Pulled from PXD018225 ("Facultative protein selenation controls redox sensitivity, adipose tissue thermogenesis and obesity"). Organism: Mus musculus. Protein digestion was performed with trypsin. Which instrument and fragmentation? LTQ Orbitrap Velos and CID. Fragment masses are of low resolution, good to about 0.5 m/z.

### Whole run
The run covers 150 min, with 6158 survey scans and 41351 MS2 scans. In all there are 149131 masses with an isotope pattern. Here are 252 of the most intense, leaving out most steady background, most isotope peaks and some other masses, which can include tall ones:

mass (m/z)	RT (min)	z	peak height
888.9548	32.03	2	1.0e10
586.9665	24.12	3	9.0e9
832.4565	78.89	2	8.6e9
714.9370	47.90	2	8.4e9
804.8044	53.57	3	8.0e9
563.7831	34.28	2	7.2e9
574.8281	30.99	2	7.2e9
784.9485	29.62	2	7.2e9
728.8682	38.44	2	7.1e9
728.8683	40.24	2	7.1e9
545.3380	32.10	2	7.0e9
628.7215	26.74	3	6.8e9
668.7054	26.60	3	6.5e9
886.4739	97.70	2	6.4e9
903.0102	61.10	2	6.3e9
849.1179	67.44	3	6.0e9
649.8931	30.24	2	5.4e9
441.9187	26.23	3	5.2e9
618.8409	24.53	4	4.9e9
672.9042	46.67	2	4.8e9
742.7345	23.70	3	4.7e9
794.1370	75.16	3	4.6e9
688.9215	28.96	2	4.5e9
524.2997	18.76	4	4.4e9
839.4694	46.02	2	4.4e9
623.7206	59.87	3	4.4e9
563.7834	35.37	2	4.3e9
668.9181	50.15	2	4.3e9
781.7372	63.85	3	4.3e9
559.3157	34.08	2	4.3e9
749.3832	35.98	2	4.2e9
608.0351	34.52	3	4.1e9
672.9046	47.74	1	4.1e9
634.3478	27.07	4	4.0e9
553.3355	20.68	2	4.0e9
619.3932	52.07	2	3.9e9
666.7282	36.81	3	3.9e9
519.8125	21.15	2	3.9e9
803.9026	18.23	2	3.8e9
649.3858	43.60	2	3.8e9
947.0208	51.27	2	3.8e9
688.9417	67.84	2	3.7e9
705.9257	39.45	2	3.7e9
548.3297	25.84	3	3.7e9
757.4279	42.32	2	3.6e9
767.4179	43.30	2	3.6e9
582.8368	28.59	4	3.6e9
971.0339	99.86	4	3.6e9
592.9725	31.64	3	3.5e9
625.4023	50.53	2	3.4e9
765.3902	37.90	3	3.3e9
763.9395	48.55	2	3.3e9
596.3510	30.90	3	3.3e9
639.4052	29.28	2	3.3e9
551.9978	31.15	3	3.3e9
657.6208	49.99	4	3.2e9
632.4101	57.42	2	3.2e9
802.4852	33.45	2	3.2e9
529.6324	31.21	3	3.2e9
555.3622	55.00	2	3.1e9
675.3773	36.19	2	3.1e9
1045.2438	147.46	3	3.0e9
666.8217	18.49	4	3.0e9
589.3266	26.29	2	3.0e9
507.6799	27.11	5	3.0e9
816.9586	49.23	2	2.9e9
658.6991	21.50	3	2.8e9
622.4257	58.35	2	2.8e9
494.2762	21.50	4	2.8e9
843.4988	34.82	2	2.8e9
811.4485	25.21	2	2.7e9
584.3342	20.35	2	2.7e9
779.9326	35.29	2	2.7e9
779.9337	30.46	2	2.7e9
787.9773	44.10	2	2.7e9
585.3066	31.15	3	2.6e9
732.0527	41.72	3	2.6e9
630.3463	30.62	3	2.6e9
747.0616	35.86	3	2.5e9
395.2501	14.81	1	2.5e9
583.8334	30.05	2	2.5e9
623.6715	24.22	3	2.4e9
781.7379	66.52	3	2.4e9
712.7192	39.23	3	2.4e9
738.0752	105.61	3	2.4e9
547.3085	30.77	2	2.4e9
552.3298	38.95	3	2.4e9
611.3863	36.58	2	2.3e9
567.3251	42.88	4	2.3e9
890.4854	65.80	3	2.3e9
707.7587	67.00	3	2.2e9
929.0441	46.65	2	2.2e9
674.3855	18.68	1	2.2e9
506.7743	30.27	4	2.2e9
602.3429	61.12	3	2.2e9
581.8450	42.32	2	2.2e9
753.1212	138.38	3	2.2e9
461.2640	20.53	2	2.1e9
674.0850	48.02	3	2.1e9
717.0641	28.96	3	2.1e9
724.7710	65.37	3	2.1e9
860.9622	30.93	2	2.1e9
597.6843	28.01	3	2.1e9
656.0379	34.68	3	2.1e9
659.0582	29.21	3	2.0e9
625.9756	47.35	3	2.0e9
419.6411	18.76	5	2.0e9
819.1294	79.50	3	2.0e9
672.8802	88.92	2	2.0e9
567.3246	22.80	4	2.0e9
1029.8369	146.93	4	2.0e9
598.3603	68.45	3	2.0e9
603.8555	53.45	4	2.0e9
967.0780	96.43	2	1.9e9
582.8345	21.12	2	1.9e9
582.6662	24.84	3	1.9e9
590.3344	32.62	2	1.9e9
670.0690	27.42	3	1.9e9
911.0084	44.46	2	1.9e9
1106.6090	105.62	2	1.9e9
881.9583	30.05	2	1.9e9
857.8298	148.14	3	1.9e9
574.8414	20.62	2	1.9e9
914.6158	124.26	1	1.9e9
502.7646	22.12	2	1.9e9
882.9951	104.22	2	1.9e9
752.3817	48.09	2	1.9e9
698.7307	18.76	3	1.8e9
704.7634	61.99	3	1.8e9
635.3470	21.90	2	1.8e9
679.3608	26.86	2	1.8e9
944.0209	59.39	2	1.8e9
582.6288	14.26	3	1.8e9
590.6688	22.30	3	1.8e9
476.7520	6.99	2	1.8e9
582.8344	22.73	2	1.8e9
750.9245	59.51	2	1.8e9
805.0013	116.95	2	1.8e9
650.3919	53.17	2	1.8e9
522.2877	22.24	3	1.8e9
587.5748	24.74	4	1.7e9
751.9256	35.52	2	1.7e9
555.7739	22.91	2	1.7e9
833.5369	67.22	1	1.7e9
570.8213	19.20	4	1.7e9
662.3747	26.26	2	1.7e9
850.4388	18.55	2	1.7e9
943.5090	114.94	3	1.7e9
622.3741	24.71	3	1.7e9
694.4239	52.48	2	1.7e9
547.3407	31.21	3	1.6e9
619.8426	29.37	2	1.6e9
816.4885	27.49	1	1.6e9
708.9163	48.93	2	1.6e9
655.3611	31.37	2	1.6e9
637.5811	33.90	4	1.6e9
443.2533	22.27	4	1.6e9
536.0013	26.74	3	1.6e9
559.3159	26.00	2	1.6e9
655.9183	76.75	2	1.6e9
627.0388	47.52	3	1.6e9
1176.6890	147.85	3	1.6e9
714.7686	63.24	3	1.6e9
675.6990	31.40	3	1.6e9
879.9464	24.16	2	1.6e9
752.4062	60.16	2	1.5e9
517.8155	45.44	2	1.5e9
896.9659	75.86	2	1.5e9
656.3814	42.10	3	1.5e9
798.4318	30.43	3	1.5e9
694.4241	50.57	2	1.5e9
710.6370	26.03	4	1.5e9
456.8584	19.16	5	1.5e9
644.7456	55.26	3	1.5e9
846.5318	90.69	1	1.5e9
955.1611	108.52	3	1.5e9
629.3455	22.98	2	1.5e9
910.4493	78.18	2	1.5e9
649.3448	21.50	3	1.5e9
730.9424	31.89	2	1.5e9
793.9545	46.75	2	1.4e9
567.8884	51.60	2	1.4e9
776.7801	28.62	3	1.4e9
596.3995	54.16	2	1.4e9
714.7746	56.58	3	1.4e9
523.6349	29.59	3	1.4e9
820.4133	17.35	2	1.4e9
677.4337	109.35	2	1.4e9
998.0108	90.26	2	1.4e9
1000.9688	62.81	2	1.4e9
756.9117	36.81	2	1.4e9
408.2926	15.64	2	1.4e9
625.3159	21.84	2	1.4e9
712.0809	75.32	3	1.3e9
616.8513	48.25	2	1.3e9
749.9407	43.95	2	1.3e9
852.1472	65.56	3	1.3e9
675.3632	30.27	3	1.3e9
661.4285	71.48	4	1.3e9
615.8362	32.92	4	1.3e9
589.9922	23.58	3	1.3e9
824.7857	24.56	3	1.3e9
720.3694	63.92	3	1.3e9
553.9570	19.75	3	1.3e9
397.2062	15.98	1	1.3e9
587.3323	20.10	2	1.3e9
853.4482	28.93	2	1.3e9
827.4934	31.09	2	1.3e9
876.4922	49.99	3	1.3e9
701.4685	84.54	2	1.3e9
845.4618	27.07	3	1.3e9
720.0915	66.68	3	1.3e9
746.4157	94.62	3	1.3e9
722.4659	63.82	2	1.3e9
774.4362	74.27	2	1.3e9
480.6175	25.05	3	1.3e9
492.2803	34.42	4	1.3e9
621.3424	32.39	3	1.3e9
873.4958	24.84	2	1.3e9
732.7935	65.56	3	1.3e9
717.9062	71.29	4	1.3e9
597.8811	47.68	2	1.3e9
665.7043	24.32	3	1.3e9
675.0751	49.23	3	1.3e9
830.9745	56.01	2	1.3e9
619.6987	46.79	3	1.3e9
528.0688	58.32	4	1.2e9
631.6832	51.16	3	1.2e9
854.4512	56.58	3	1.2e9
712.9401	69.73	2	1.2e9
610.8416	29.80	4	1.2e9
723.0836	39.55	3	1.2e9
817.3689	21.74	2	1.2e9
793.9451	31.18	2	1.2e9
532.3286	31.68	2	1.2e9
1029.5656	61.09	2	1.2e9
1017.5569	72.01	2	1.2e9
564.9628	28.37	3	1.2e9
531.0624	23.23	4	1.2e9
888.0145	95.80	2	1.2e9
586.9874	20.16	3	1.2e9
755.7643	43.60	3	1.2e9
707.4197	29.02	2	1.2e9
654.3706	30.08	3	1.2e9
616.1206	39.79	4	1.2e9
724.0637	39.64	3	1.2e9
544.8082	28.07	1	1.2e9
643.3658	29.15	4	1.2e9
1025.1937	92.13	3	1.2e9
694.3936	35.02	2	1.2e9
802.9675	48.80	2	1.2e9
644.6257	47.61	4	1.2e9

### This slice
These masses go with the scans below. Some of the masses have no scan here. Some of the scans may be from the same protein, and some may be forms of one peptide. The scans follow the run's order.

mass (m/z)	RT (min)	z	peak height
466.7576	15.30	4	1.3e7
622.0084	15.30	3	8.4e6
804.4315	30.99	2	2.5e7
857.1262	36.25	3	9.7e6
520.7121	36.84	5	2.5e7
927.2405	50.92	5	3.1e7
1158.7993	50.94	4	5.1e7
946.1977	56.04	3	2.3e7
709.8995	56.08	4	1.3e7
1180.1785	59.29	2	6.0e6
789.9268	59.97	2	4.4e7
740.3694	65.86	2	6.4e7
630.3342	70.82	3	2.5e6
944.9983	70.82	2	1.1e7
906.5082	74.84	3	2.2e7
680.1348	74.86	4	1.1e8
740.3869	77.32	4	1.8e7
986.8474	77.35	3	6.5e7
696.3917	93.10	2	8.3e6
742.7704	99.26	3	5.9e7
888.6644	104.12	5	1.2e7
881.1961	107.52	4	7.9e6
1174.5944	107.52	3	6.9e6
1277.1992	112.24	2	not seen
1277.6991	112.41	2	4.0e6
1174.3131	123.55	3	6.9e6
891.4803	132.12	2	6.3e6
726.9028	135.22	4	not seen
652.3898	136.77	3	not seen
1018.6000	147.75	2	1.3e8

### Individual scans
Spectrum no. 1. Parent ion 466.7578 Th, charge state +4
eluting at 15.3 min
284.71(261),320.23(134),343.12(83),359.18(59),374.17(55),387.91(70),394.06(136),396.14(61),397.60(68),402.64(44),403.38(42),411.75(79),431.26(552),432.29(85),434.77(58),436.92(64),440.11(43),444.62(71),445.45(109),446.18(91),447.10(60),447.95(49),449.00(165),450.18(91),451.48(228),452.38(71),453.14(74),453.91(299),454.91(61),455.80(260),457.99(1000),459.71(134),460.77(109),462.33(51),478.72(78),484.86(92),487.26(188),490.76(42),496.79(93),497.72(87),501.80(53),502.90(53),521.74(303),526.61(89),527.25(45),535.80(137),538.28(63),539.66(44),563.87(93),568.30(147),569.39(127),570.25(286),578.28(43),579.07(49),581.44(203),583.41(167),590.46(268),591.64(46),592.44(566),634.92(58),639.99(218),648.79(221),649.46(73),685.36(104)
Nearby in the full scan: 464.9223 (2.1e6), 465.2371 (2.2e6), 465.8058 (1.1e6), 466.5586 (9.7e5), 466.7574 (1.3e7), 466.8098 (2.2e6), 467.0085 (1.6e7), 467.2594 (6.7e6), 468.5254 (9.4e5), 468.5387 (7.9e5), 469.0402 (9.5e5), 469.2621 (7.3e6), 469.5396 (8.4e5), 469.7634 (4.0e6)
Peak identities:
ion	m/z
y3	374.17
y4	431.26
y5	568.30
y9^2	521.74
y10^2	590.46
b1	359.18
b2	487.26
b4	685.36
b7^2	535.80
b8^2	592.44
b9^2	648.79
y4 isotope	432.29
Best candidate: (tmt)-EQPTHTFLIHGAQR 99%
Source protein: Long-chain fatty acid transport protein 3 (Slc27a3, O88561)

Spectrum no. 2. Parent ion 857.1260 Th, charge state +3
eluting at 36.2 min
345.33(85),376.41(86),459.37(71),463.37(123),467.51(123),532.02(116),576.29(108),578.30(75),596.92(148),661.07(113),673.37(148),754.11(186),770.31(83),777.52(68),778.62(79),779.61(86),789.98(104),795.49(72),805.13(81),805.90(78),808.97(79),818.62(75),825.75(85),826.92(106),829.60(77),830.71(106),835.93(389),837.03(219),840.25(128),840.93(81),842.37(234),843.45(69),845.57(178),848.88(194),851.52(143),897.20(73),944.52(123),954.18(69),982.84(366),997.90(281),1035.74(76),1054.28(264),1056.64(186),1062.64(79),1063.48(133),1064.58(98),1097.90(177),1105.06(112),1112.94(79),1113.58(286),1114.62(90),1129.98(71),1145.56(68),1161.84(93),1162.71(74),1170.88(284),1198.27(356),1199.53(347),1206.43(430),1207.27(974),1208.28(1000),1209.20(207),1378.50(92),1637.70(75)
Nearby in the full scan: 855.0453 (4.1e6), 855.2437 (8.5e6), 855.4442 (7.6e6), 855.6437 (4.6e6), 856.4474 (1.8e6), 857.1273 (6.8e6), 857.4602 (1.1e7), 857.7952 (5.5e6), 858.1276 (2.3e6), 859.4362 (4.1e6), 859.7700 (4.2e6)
Peak identities:
ion	m/z
y1	376.41
y2	463.37
y3	576.29
y4^2	467.51
y5	1062.64
y7^2	661.07
y8^2	754.11
y10^2	840.25
y11^2	897.20
y13^2	954.18
y14^2	982.84
y16^2	1113.58
b1	345.33
b2	459.37
b6	777.52
b9	1063.48
b11	1378.50
b14^2	997.90
b15^2	1054.28
b16^2	1097.90
a3	578.30
y5^2 or b9^2	532.02
b9 isotope	1064.58
Best candidate: (tmt)-DNFGGGNTAWEEEK(tmt)LSK(tmt) 99%
Source protein: Protein disulfide isomerase Creld1 (Creld1, Q91XD7)

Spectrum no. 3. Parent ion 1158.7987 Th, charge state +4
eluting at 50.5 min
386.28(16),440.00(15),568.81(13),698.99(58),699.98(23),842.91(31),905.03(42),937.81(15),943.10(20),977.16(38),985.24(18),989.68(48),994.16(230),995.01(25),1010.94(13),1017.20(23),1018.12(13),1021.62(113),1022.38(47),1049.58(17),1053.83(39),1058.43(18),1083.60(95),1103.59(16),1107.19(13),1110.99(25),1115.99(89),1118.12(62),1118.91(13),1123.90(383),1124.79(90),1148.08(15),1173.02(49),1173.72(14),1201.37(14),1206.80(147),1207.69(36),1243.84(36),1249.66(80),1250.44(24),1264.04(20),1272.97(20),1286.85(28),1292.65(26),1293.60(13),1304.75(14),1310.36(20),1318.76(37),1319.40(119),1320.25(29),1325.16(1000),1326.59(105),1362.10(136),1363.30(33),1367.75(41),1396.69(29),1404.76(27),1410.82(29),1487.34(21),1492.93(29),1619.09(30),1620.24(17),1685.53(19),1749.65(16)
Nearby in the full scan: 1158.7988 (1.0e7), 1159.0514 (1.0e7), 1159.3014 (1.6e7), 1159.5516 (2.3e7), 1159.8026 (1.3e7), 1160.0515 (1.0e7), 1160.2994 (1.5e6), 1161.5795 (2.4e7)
Peak identities:
ion	m/z
y9	1396.69
y9^2	698.99
y17^2	1264.04
y17^3	842.91
y20^3	943.10
y25^3	1123.90
b18^2	1053.83
y18-18^2	1319.40
Best candidate: (ac)-METEQPEETFPNTETNGEFGK(tmt)RPAEDMEEEQAFK(tmt)R 90%
Source protein: Heterogeneous nuclear ribonucleoprotein K (Hnrnpk, P61979)

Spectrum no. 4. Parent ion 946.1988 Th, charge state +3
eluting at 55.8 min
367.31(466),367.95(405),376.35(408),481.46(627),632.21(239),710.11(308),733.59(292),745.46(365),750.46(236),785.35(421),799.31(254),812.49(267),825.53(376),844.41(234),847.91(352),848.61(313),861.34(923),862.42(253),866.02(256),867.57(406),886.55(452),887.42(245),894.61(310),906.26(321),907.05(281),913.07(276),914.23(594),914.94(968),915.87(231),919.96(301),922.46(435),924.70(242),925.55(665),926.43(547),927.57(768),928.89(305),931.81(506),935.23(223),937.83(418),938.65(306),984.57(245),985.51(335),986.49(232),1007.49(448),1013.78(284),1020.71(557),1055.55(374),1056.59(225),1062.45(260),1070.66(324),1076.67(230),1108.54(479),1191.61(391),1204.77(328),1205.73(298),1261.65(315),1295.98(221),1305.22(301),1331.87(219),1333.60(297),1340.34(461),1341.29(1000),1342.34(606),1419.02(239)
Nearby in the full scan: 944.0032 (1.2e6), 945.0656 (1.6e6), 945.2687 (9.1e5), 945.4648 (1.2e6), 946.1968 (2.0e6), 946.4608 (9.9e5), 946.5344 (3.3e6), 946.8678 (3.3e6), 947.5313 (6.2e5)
Peak identities:
ion	m/z
y1	376.35
y2	733.59
y3	848.61
y4^2	481.46
y5	1076.67
y6	1204.77
y8	1419.02
y9^2	745.46
b5	812.49
b8	1055.55
b11^2 or y8^2	710.11
b7 or y13^2	984.57
b8 isotope	1056.59
y6 isotope	1205.73
Best candidate: (tmt)-VQLQNGDAYEATIQDIDK(tmt)K(tmt) 90%
Source protein: Serine protease HTRA3 (Htra3, Q9D236)

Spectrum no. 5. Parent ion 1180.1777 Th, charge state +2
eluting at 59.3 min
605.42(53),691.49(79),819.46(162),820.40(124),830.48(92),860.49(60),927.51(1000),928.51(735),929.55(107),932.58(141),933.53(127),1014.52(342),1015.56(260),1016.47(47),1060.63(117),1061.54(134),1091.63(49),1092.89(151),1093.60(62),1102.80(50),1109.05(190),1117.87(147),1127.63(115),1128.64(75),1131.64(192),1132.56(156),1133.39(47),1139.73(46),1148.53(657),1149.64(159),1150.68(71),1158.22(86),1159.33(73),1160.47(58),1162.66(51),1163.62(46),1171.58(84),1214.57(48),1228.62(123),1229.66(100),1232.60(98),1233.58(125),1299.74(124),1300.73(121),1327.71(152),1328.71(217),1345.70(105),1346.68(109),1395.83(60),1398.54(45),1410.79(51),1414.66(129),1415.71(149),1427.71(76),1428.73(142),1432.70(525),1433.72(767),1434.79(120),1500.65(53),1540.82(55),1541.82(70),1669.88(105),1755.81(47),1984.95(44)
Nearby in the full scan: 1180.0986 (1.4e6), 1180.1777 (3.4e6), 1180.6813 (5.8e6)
Peak identities:
ion	m/z
y3	605.42
y5	830.48
y6	927.51
y7	1014.52
y8	1127.63
y9	1228.62
y10	1299.74
y11	1427.71
y12	1540.82
b4	691.49
b5	819.46
b6	932.58
b7	1060.63
b8	1131.64
b9	1232.60
b10	1345.70
b11	1432.70
y11-17	1410.79
b9-18	1214.57
b10-18	1327.71
b10-17	1328.71
b11-17	1415.71
y6 isotope	928.51
y7 isotope	1015.56
y8 isotope	1128.64
b8 isotope	1132.56
y9 isotope	1229.66
y10 isotope	1300.73
b10 isotope	1346.68
Best candidate: (tmt)-FQSVQIQATLSPPQQTK(tmt) 99%
Source protein: ATP-dependent RNA helicase DHX29 (Dhx29, Q6PGC1)

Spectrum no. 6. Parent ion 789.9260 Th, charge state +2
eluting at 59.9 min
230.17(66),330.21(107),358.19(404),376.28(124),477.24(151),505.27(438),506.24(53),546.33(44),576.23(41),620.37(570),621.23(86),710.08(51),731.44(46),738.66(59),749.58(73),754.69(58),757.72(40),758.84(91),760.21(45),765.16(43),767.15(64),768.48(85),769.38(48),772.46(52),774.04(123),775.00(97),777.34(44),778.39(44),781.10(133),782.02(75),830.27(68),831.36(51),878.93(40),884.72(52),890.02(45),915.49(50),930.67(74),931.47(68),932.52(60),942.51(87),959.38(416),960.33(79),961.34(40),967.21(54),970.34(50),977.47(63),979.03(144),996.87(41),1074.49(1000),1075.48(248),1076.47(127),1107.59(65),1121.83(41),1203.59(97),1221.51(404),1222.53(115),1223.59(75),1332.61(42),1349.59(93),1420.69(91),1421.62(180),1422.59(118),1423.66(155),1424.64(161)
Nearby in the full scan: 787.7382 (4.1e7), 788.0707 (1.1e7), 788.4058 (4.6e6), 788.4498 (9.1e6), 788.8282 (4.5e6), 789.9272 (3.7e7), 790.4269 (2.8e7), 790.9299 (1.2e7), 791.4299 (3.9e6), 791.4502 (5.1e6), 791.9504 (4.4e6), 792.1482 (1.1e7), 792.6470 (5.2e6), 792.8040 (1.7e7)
Peak identities:
ion	m/z
y1	376.28
y3	620.37
y5	977.47
y6	1074.49
y7	1221.51
b1	358.19
b2	505.27
b4	830.27
b5	959.38
b7	1203.59
y4-18	731.44
b5-17	942.51
a1	330.21
a2	477.24
prec-18^2	781.10
y3 isotope	621.23
b5 isotope	960.33
y6 isotope	1075.48
y7 isotope	1222.53
Best candidate: (tmt)-QFPC(nem)EPFK(tmt) 99%
Source protein: Aspartate--tRNA ligase, cytoplasmic (Dars1, Q922B2)

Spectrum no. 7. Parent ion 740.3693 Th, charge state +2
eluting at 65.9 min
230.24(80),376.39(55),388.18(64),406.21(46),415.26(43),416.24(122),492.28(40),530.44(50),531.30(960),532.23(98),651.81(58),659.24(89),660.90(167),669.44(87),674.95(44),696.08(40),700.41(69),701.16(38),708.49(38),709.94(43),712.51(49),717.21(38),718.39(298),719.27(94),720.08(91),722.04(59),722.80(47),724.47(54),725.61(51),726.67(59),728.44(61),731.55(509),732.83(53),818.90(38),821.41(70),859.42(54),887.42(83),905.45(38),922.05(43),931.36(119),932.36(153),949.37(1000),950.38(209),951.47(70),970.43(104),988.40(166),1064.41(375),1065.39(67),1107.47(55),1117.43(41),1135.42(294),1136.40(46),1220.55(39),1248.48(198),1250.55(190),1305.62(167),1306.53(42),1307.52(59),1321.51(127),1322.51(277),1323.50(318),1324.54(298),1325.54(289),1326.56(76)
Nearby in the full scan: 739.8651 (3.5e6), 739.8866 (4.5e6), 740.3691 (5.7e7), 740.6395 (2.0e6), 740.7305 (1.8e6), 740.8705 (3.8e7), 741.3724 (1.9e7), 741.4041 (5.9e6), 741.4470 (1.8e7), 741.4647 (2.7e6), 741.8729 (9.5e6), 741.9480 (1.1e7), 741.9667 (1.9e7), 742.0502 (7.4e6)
Peak identities:
ion	m/z
y4	492.28
y6	821.41
y7	949.37
y8	1064.41
b1	416.24
b2	531.30
b3	659.24
b4	887.42
b5	988.40
b6	1135.42
b7	1248.48
b8	1305.62
y7-18	931.36
y7-17	932.36
b5-18	970.43
b6-18	1117.43
a1	388.18
a4	859.42
a6	1107.47
a7	1220.55
prec-18^2	731.55
b2 isotope	532.23
y7 isotope	950.38
y8 isotope	1065.39
b6 isotope	1136.40
b8 isotope	1306.53
Best candidate: (tmt)-WDQC(nem)TFLGR 99%
Source protein: Sideroflexin-2 (Sfxn2, Q925N2)

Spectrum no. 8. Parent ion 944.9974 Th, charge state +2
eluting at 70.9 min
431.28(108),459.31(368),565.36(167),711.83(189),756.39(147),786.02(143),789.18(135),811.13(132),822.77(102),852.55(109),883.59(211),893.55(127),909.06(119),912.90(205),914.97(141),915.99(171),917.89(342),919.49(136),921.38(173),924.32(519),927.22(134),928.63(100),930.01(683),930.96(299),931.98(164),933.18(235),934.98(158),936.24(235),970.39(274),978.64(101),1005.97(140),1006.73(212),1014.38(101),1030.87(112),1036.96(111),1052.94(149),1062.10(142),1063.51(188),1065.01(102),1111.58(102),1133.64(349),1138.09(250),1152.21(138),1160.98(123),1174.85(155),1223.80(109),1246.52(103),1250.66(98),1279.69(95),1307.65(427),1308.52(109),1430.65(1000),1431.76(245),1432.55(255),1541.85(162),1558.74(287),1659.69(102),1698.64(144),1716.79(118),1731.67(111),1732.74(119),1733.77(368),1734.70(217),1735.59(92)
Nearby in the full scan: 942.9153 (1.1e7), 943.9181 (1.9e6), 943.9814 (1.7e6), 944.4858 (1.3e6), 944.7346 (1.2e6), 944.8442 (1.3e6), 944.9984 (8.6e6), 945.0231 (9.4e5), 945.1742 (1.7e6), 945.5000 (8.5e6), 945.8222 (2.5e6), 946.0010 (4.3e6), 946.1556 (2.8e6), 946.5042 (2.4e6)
Peak identities:
ion	m/z
y7	883.59
y8	970.39
y9	1133.64
y10	1246.52
y12	1430.65
y13	1558.74
b2	459.31
b5	756.39
b6	919.49
b8	1063.51
b10	1307.65
a2	431.28
prec-18^2	936.24
b10 isotope	1308.52
y12 isotope	1431.76
Best candidate: (tmt)-TQPSLYSGPFPFYR 99%
Source protein: Decapping and exoribonuclease protein (Dxo, O70348)

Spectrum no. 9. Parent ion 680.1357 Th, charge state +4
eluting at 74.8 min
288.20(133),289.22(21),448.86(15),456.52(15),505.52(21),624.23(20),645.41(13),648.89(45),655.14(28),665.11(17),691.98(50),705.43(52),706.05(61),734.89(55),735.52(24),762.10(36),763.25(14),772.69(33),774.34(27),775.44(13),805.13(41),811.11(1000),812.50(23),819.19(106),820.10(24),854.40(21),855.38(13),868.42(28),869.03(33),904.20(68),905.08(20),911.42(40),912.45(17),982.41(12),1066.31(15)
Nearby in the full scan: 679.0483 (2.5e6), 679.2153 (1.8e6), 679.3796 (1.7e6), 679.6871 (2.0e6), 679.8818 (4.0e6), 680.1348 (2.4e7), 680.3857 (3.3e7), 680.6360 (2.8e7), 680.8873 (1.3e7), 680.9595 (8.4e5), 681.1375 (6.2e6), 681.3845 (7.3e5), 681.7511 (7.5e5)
Peak identities:
ion	m/z
y2	288.20
y6	774.34
y11^2	655.14
b5^2	505.52
b9^2	762.10
b10^2	819.19
b12^2	904.20
b17^3	811.11
y6 isotope	775.44
Best candidate: (tmt)-K(tmt)PLVLC(nem)GDLNVAHEEIDLR 99%
Source protein: DNA repair nuclease/redox regulator APEX1 (Apex1, P28352)

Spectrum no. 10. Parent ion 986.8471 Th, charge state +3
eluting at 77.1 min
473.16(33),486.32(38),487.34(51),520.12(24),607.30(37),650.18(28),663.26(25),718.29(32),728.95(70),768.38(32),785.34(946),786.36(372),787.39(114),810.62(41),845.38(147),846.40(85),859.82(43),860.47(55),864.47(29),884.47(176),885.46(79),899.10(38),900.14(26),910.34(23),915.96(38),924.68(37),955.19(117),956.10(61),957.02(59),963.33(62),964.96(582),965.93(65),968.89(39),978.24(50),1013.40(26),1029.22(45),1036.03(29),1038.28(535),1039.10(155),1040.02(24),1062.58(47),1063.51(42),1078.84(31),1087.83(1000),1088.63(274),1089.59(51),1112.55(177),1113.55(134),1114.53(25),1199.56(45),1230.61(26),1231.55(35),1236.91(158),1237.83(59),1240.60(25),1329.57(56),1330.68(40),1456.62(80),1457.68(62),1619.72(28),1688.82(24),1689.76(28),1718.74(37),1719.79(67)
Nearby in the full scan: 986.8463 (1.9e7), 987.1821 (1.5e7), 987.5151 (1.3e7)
Peak identities:
ion	m/z
y4	487.34
y7	785.34
y8	884.47
y11	1240.60
y25^2	1329.57
b3	486.32
b6	845.38
b8	1013.40
b10	1199.56
b13	1456.62
b13^2	728.95
b14	1619.72
b14^2	810.62
b15	1718.74
b15^2	859.82
b18^2	1038.28
b19^2	1087.83
y7-17	768.38
y18-18^2 or y18-17^2	964.96
y10 or b9	1112.55
b22^2 or y23^2	1236.91
y7 isotope	786.36
b6 isotope	846.40
y8 isotope	885.46
b13 isotope	1457.68
Best candidate: (tmt)-AANPDFPAVSSGIYVQEVVPNSPSQR 90%
Source protein: Serine protease HTRA3 (Htra3, Q9D236)

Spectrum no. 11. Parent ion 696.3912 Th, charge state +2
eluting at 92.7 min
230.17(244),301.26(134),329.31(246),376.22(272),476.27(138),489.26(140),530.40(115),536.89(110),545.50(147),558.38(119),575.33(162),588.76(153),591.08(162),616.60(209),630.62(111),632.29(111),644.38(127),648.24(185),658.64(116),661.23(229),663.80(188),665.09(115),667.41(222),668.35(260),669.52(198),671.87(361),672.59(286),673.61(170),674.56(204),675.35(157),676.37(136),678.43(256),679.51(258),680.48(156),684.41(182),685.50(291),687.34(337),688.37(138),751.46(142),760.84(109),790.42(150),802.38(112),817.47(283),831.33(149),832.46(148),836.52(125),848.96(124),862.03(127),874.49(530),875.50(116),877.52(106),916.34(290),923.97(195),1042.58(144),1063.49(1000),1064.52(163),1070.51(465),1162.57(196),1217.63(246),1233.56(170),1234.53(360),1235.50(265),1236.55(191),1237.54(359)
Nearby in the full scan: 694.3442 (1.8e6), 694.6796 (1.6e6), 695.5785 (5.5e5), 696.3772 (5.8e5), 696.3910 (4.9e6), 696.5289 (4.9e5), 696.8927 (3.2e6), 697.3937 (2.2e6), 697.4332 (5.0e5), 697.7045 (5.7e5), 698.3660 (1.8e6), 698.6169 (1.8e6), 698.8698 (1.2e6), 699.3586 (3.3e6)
Peak identities:
ion	m/z
y5	575.33
y7	916.34
y8	1063.49
b1	329.31
b2	476.27
b4	817.47
b5	874.49
b7	1070.51
b8	1217.63
a1	301.26
prec-18^2	687.34
b5 isotope	875.50
y8 isotope	1064.52
Best candidate: (tmt)-VFC(nem)IGPVFR 95%
Source protein: Aspartate--tRNA ligase, cytoplasmic (Dars1, Q922B2)

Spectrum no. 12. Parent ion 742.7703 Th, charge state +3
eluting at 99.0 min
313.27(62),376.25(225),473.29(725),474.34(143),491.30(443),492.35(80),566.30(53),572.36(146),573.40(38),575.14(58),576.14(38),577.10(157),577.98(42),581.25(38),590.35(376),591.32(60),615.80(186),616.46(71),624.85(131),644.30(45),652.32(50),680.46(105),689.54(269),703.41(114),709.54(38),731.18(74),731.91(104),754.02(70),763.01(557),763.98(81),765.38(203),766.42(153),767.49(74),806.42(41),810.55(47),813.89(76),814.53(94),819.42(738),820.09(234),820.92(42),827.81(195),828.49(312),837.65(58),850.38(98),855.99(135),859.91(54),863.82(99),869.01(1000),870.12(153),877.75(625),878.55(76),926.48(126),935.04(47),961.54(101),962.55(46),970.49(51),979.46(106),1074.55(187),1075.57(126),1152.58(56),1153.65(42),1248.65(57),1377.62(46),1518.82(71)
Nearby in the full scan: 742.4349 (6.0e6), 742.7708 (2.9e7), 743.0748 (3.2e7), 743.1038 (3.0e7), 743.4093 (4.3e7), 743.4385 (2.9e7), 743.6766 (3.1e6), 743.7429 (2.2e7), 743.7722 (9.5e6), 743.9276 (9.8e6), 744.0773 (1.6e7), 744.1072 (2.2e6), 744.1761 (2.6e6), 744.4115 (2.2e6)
Peak identities:
ion	m/z
y1	376.25
y2	473.29
y3	572.36
y4	709.54
y5	766.42
y9	1152.58
y9^2	577.10
y12^2	731.91
b4	652.32
b5	765.38
b7	961.54
b8	1074.55
b14^2	827.81
b15^2	877.75
b16^2	926.48
y6-18	819.42
y10-17	1248.65
y10-17^2 or y10-18^2	624.85
y2 isotope	474.34
y3 isotope	573.40
y5 isotope	767.49
b7 isotope	962.55
b8 isotope	1075.57
Best candidate: (tmt)-SFGMIPVLPAFAGHVPK(tmt) 99%
Source protein: Alpha-N-acetylglucosaminidase (Naglu, O88325)

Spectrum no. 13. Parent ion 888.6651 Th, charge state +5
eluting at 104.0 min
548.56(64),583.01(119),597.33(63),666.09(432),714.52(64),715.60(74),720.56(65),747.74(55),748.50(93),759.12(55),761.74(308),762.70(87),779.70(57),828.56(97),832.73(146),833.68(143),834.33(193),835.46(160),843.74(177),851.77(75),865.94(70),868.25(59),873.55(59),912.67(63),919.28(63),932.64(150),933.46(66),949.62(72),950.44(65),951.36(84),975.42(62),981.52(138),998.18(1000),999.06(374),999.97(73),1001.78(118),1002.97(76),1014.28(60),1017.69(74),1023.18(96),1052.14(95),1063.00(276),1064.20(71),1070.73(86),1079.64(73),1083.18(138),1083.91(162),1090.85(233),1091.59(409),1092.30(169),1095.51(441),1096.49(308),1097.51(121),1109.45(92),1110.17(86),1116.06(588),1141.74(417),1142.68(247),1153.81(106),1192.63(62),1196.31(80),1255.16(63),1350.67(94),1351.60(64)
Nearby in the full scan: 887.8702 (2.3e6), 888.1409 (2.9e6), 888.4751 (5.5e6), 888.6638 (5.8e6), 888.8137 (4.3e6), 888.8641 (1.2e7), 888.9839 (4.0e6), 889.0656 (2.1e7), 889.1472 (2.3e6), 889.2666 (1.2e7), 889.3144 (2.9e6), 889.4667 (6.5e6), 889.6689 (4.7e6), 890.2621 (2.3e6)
Peak identities:
ion	m/z
y8	1070.73
y15^2	949.62
y16^2	998.18
y18^2	1090.85
y19^2	1141.74
y19^3	761.74
y24^3	932.64
y30^3	1153.81
b5	834.33
b6	981.52
b7	1095.51
b8	1192.63
b16^2	1023.18
b7 isotope	1096.49
Best candidate: (tmt)-VYNLDFNPPQVQGIDDITGEPLVQQEDDK(tmt)PEAVAAR 90%
Source protein: Adenylate kinase 4, mitochondrial (Ak4, Q9WUR9)

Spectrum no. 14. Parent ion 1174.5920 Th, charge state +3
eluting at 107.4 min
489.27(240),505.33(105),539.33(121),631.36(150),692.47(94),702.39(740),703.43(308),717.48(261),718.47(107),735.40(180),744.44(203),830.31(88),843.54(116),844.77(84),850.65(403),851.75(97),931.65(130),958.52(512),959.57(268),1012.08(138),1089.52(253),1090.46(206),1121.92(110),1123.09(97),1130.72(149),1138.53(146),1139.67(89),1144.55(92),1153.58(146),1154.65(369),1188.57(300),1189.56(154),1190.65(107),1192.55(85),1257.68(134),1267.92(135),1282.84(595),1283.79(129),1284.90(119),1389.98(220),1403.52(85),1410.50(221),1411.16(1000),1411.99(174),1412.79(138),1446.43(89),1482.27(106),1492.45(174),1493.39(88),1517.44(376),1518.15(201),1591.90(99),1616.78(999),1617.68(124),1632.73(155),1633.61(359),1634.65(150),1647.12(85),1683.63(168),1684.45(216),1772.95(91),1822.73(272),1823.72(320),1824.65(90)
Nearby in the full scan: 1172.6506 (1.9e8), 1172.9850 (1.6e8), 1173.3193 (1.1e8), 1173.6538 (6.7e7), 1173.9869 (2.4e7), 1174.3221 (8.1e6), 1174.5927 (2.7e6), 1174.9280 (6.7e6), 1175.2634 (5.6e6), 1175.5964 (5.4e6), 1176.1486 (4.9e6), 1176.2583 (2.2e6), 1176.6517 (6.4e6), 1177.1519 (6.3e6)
Peak identities:
ion	m/z
y5	539.33
y6	702.39
y10	1138.53
y15	1822.73
y20^2	1282.84
y22^2	1389.98
y23^2	1446.43
y25^2	1517.44
y25^3	1012.08
b3	489.27
b5	631.36
b6	744.44
b7	843.54
b8	958.52
b9	1089.52
b10	1188.57
b13^2	850.65
b18^2	1192.55
b22^2	1411.16
b23^2	1492.45
a11	1257.68
y6 isotope	703.43
b8 isotope	959.57
y10 isotope	1139.67
b10 isotope	1189.56
y15 isotope	1823.72
Best candidate: (tmt)-SGDAAIVDMVPGK(tmt)PMC(nem)VESFSDYPPLGR 90%
Source protein: Elongation factor 1-alpha 1 (Eef1a1, P10126)

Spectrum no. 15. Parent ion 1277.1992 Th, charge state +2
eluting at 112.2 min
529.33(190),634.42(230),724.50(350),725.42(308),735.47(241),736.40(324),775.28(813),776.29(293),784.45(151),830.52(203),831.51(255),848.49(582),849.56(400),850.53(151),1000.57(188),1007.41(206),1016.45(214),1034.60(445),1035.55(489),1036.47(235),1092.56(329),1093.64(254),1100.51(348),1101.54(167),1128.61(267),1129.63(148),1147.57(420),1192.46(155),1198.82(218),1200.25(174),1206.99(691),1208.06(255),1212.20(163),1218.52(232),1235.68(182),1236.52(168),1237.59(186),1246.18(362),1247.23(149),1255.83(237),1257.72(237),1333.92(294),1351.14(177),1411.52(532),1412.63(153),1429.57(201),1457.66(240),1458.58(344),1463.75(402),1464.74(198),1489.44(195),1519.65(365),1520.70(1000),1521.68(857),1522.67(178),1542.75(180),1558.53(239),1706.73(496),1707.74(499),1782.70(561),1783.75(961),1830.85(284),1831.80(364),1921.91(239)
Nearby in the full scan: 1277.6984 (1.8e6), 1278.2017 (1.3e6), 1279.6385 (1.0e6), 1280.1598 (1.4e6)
Peak identities:
ion	m/z
y4	724.50
y12	1519.65
b3	634.42
b4	735.47
b5	848.49
b6	1034.60
b5-18	830.52
b5-17	831.51
b6-18	1016.45
b5 isotope	849.56
Best candidate: (tmt)-YQITLWGPEGNILDYANK(tmt) 90%
Source protein: Alpha-N-acetylglucosaminidase (Naglu, O88325)

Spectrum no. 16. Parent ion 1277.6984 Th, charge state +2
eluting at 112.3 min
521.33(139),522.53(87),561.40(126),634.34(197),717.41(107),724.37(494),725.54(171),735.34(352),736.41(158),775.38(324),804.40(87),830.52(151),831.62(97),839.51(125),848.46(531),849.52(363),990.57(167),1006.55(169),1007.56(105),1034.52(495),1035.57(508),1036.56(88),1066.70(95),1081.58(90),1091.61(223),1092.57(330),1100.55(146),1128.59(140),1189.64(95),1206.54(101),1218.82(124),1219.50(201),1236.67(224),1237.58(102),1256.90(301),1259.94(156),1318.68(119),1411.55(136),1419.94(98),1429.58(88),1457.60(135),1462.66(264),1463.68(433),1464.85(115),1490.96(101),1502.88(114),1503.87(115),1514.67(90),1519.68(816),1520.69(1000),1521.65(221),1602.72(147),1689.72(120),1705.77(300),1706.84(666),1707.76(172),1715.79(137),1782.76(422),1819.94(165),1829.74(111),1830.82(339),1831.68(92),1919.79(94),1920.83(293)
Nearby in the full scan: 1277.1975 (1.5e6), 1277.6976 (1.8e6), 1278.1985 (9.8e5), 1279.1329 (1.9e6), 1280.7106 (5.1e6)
Compared with scan 15, the neutral mass is about 1.00 Da heavier. Recurring here: scan 15's b3, b4, b5, b6 and y4.
Peak identities:
ion	m/z
y3	561.40
y4	724.37
y5	839.51
y9	1237.58
y11	1463.68
y12	1520.69
y13	1706.84
y14	1819.94
y15	1920.83
y17^2	1081.58
b2	521.33
b3	634.34
b4	735.34
b5	848.46
b6	1034.52
b7	1091.61
b12	1602.72
b13	1715.79
b14	1830.82
y13-17	1689.72
b4-18	717.41
b5-18	830.52
a6	1006.55
y4 isotope	725.54
b4 isotope	736.41
b5-18 isotope	831.62
b5 isotope	849.52
y11 isotope	1464.85
y12 isotope	1521.65
y13 isotope	1707.76
b14 isotope	1831.68
Best candidate: (tmt)-YQITLWGPEGN(deam)ILDYANK(tmt) 80% / (tmt)-YQITLWGPEGNILDYANK(tmt) picked at isotope +1 10%
Source protein: Alpha-N-acetylglucosaminidase (Naglu, O88325)

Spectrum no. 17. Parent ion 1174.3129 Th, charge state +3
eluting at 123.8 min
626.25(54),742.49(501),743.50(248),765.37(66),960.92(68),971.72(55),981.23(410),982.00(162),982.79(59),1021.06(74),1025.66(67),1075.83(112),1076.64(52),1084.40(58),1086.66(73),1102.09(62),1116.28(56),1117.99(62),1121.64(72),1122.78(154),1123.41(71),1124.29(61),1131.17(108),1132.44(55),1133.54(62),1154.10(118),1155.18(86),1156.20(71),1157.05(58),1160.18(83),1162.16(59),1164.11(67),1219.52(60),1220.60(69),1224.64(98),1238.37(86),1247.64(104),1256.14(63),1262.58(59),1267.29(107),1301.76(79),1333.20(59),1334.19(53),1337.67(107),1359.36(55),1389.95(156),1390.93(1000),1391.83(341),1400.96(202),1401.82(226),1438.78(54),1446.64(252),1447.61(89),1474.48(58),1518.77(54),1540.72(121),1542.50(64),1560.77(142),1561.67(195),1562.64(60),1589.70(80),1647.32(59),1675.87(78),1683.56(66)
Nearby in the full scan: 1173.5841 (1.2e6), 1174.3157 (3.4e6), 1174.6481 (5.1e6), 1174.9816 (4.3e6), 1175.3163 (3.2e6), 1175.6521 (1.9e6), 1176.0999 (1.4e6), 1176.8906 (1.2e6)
Peak identities:
ion	m/z
y4	742.49
y14^2	981.23
b10	1132.44
b14	1560.77
b21-18^2	1224.64
y4 isotope	743.50
Best candidate: (tmt)-DGSASGTTLLEALDC(nem)ILPPTRPTDK(tmt)PLR 60% / none of these 40%
Source protein: Elongation factor 1-alpha 1 (Eef1a1, P10126), if the peptide is right

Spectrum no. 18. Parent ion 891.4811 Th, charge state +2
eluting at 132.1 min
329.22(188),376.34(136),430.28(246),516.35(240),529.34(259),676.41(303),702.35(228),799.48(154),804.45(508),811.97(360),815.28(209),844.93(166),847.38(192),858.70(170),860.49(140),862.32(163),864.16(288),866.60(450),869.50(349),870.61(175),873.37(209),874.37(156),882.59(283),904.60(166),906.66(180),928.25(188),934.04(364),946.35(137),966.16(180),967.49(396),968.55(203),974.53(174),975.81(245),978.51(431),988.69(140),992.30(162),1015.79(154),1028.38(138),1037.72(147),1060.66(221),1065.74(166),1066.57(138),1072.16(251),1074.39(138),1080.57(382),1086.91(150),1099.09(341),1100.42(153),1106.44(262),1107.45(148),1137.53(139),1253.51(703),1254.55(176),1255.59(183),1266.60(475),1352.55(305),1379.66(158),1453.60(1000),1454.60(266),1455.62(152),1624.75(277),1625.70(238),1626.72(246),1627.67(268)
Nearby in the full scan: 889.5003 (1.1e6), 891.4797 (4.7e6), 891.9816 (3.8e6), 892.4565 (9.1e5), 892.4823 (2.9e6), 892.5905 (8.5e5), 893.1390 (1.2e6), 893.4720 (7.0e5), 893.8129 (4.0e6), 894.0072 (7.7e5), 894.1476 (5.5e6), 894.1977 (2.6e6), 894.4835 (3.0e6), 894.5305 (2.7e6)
Peak identities:
ion	m/z
y3	516.35
y5	702.35
y6	815.28
y7	978.51
y8	1106.44
y9	1253.51
y10	1352.55
y11	1453.60
b1	329.22
b2	430.28
b3	529.34
b4	676.41
b5	804.45
b6	967.49
b7	1080.57
b8	1137.53
b9	1266.60
b10	1379.66
prec-18^2	882.59
b6 isotope	968.55
y8 isotope	1107.45
y9 isotope	1254.55
y11 isotope	1454.60
Best candidate: (tmt)-VTVFQYIGELC(nem)R 99%
Source protein: Long-chain fatty acid transport protein 3 (Slc27a3, O88561) (or a close relative)

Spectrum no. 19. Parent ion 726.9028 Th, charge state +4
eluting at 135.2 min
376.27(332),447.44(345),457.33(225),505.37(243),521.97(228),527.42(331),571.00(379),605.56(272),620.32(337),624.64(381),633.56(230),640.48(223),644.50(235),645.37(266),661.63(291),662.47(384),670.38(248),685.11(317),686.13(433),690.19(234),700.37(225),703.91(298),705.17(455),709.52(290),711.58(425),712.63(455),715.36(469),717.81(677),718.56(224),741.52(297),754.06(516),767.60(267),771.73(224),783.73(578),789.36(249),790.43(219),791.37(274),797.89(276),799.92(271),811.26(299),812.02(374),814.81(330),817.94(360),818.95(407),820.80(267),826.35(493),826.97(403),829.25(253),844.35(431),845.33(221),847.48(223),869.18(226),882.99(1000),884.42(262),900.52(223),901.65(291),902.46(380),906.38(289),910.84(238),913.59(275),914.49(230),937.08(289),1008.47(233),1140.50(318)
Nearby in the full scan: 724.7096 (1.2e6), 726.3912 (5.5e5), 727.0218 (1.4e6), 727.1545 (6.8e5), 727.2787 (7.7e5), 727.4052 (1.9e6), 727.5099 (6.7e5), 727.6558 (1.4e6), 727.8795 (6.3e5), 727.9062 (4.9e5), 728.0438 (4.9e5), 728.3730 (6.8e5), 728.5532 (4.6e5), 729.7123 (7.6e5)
Peak identities: no ion series assigned
Best candidate: not identified

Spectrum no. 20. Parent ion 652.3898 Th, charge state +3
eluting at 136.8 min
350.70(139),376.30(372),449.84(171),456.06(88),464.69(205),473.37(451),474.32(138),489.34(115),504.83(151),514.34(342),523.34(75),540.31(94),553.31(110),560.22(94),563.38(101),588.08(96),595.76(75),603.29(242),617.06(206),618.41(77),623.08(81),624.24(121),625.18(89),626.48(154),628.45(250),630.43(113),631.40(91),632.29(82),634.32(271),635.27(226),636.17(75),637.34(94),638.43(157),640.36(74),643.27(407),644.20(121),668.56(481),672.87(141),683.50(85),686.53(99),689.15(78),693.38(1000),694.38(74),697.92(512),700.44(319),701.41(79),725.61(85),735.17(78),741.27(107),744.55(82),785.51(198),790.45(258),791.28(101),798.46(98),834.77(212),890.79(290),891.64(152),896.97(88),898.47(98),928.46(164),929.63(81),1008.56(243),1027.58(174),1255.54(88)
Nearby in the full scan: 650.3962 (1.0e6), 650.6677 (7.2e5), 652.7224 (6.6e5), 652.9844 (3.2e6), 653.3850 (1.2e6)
Peak identities:
ion	m/z
y1	376.30
y2	489.34
y3	603.29
y4	700.44
y4^2	350.70
y5	928.46
y5^2	464.69
b4	686.53
b5	785.51
b6	898.47
b6^2	449.84
b7	1027.58
b7^2	514.34
b8^2	628.45
b11^2	790.45
y8-18^2	626.48
y4 isotope	701.41
y5 isotope	929.63
Best candidate: (tmt)-VPFLVLEC(nem)PNLK(tmt) 99%
Source protein: Oligosaccharyltransferase complex subunit OSTC (Ostc, Q78XF5)

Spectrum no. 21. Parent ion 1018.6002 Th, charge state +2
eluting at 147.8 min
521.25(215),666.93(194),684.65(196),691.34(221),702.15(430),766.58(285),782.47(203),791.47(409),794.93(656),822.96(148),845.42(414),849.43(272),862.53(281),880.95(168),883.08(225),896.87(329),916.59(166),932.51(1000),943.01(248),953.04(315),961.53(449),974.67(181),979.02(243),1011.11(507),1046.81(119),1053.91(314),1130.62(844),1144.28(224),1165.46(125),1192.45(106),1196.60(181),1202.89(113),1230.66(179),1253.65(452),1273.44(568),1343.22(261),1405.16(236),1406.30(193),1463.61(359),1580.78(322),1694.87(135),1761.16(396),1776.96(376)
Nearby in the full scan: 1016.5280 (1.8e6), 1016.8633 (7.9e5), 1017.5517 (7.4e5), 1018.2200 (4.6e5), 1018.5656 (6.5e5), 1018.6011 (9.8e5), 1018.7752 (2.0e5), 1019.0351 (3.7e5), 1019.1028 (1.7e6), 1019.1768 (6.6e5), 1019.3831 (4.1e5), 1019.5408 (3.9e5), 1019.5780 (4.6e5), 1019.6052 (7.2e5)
Peak identities: no ion series assigned
Best candidate: not identified

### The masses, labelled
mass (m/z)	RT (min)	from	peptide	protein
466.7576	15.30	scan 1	(tmt)-EQPTHTFLIHGAQR	Slc27a3
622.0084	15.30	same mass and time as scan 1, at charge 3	(tmt)-EQPTHTFLIHGAQR	Slc27a3
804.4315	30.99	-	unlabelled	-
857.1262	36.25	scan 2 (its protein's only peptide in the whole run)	(tmt)-DNFGGGNTAWEEEK(tmt)LSK(tmt)	Creld1 (rests on one peptide)
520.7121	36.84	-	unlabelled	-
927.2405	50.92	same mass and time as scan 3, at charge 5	(ac)-METEQPEETFPNTETNGEFGK(tmt)RPAEDMEEEQAFK(tmt)R	Hnrnpk
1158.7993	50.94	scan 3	(ac)-METEQPEETFPNTETNGEFGK(tmt)RPAEDMEEEQAFK(tmt)R	Hnrnpk
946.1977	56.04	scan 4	(tmt)-VQLQNGDAYEATIQDIDK(tmt)K(tmt)	Htra3
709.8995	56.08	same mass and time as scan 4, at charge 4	(tmt)-VQLQNGDAYEATIQDIDK(tmt)K(tmt)	Htra3
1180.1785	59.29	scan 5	(tmt)-FQSVQIQATLSPPQQTK(tmt)	Dhx29
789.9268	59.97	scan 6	(tmt)-QFPC(nem)EPFK(tmt)	Dars1
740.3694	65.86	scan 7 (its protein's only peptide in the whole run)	(tmt)-WDQC(nem)TFLGR	Sfxn2 (rests on one peptide)
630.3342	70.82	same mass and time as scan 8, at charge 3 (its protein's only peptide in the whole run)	(tmt)-TQPSLYSGPFPFYR	Dxo (rests on one peptide)
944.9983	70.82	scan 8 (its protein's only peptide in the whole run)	(tmt)-TQPSLYSGPFPFYR	Dxo (rests on one peptide)
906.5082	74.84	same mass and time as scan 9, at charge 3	(tmt)-K(tmt)PLVLC(nem)GDLNVAHEEIDLR	Apex1
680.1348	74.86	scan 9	(tmt)-K(tmt)PLVLC(nem)GDLNVAHEEIDLR	Apex1
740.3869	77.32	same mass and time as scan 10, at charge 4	(tmt)-AANPDFPAVSSGIYVQEVVPNSPSQR	Htra3
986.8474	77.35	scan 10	(tmt)-AANPDFPAVSSGIYVQEVVPNSPSQR	Htra3
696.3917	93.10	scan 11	(tmt)-VFC(nem)IGPVFR	Dars1
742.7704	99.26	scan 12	(tmt)-SFGMIPVLPAFAGHVPK(tmt)	Naglu
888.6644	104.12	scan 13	(tmt)-VYNLDFNPPQVQGIDDITGEPLVQQEDDK(tmt)PEAVAAR	Ak4
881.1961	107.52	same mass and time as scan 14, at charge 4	(tmt)-SGDAAIVDMVPGK(tmt)PMC(nem)VESFSDYPPLGR	Eef1a1
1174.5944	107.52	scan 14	(tmt)-SGDAAIVDMVPGK(tmt)PMC(nem)VESFSDYPPLGR	Eef1a1
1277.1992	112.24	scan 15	(tmt)-YQITLWGPEGNILDYANK(tmt)	Naglu
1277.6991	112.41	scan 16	(tmt)-YQITLWGPEGN(deam)ILDYANK(tmt) (uncertain)	Naglu
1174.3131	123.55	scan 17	(tmt)-DGSASGTTLLEALDC(nem)ILPPTRPTDK(tmt)PLR (uncertain)	Eef1a1, if the peptide is right
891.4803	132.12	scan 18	(tmt)-VTVFQYIGELC(nem)R	Slc27a3 (or a close relative)
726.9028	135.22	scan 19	unlabelled	-
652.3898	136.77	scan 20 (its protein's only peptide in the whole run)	(tmt)-VPFLVLEC(nem)PNLK(tmt)	Ostc (rests on one peptide)
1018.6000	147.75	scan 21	unlabelled	-

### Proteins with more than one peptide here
- Scans 1 and 18: 2 peptides of Long-chain fatty acid transport protein 3 (Slc27a3, O88561). These scans cover residues 77-90 and 353-364 of its 667 residues. 1 of the peptides could also come from a close relative.
- Scans 4 and 10: 2 peptides of Serine protease HTRA3 (Htra3, Q9D236). These scans cover residues 213-231 and 380-405 of its 459 residues.
- Scans 6 and 11: 2 peptides of Aspartate--tRNA ligase, cytoplasmic (Dars1, Q922B2). These scans cover residues 265-273 and 331-338 of its 501 residues.
- Scans 12, 15 and 16: 2 peptides of Alpha-N-acetylglucosaminidase (Naglu, O88325). These scans cover residues 233-249 and 642-659 of its 739 residues.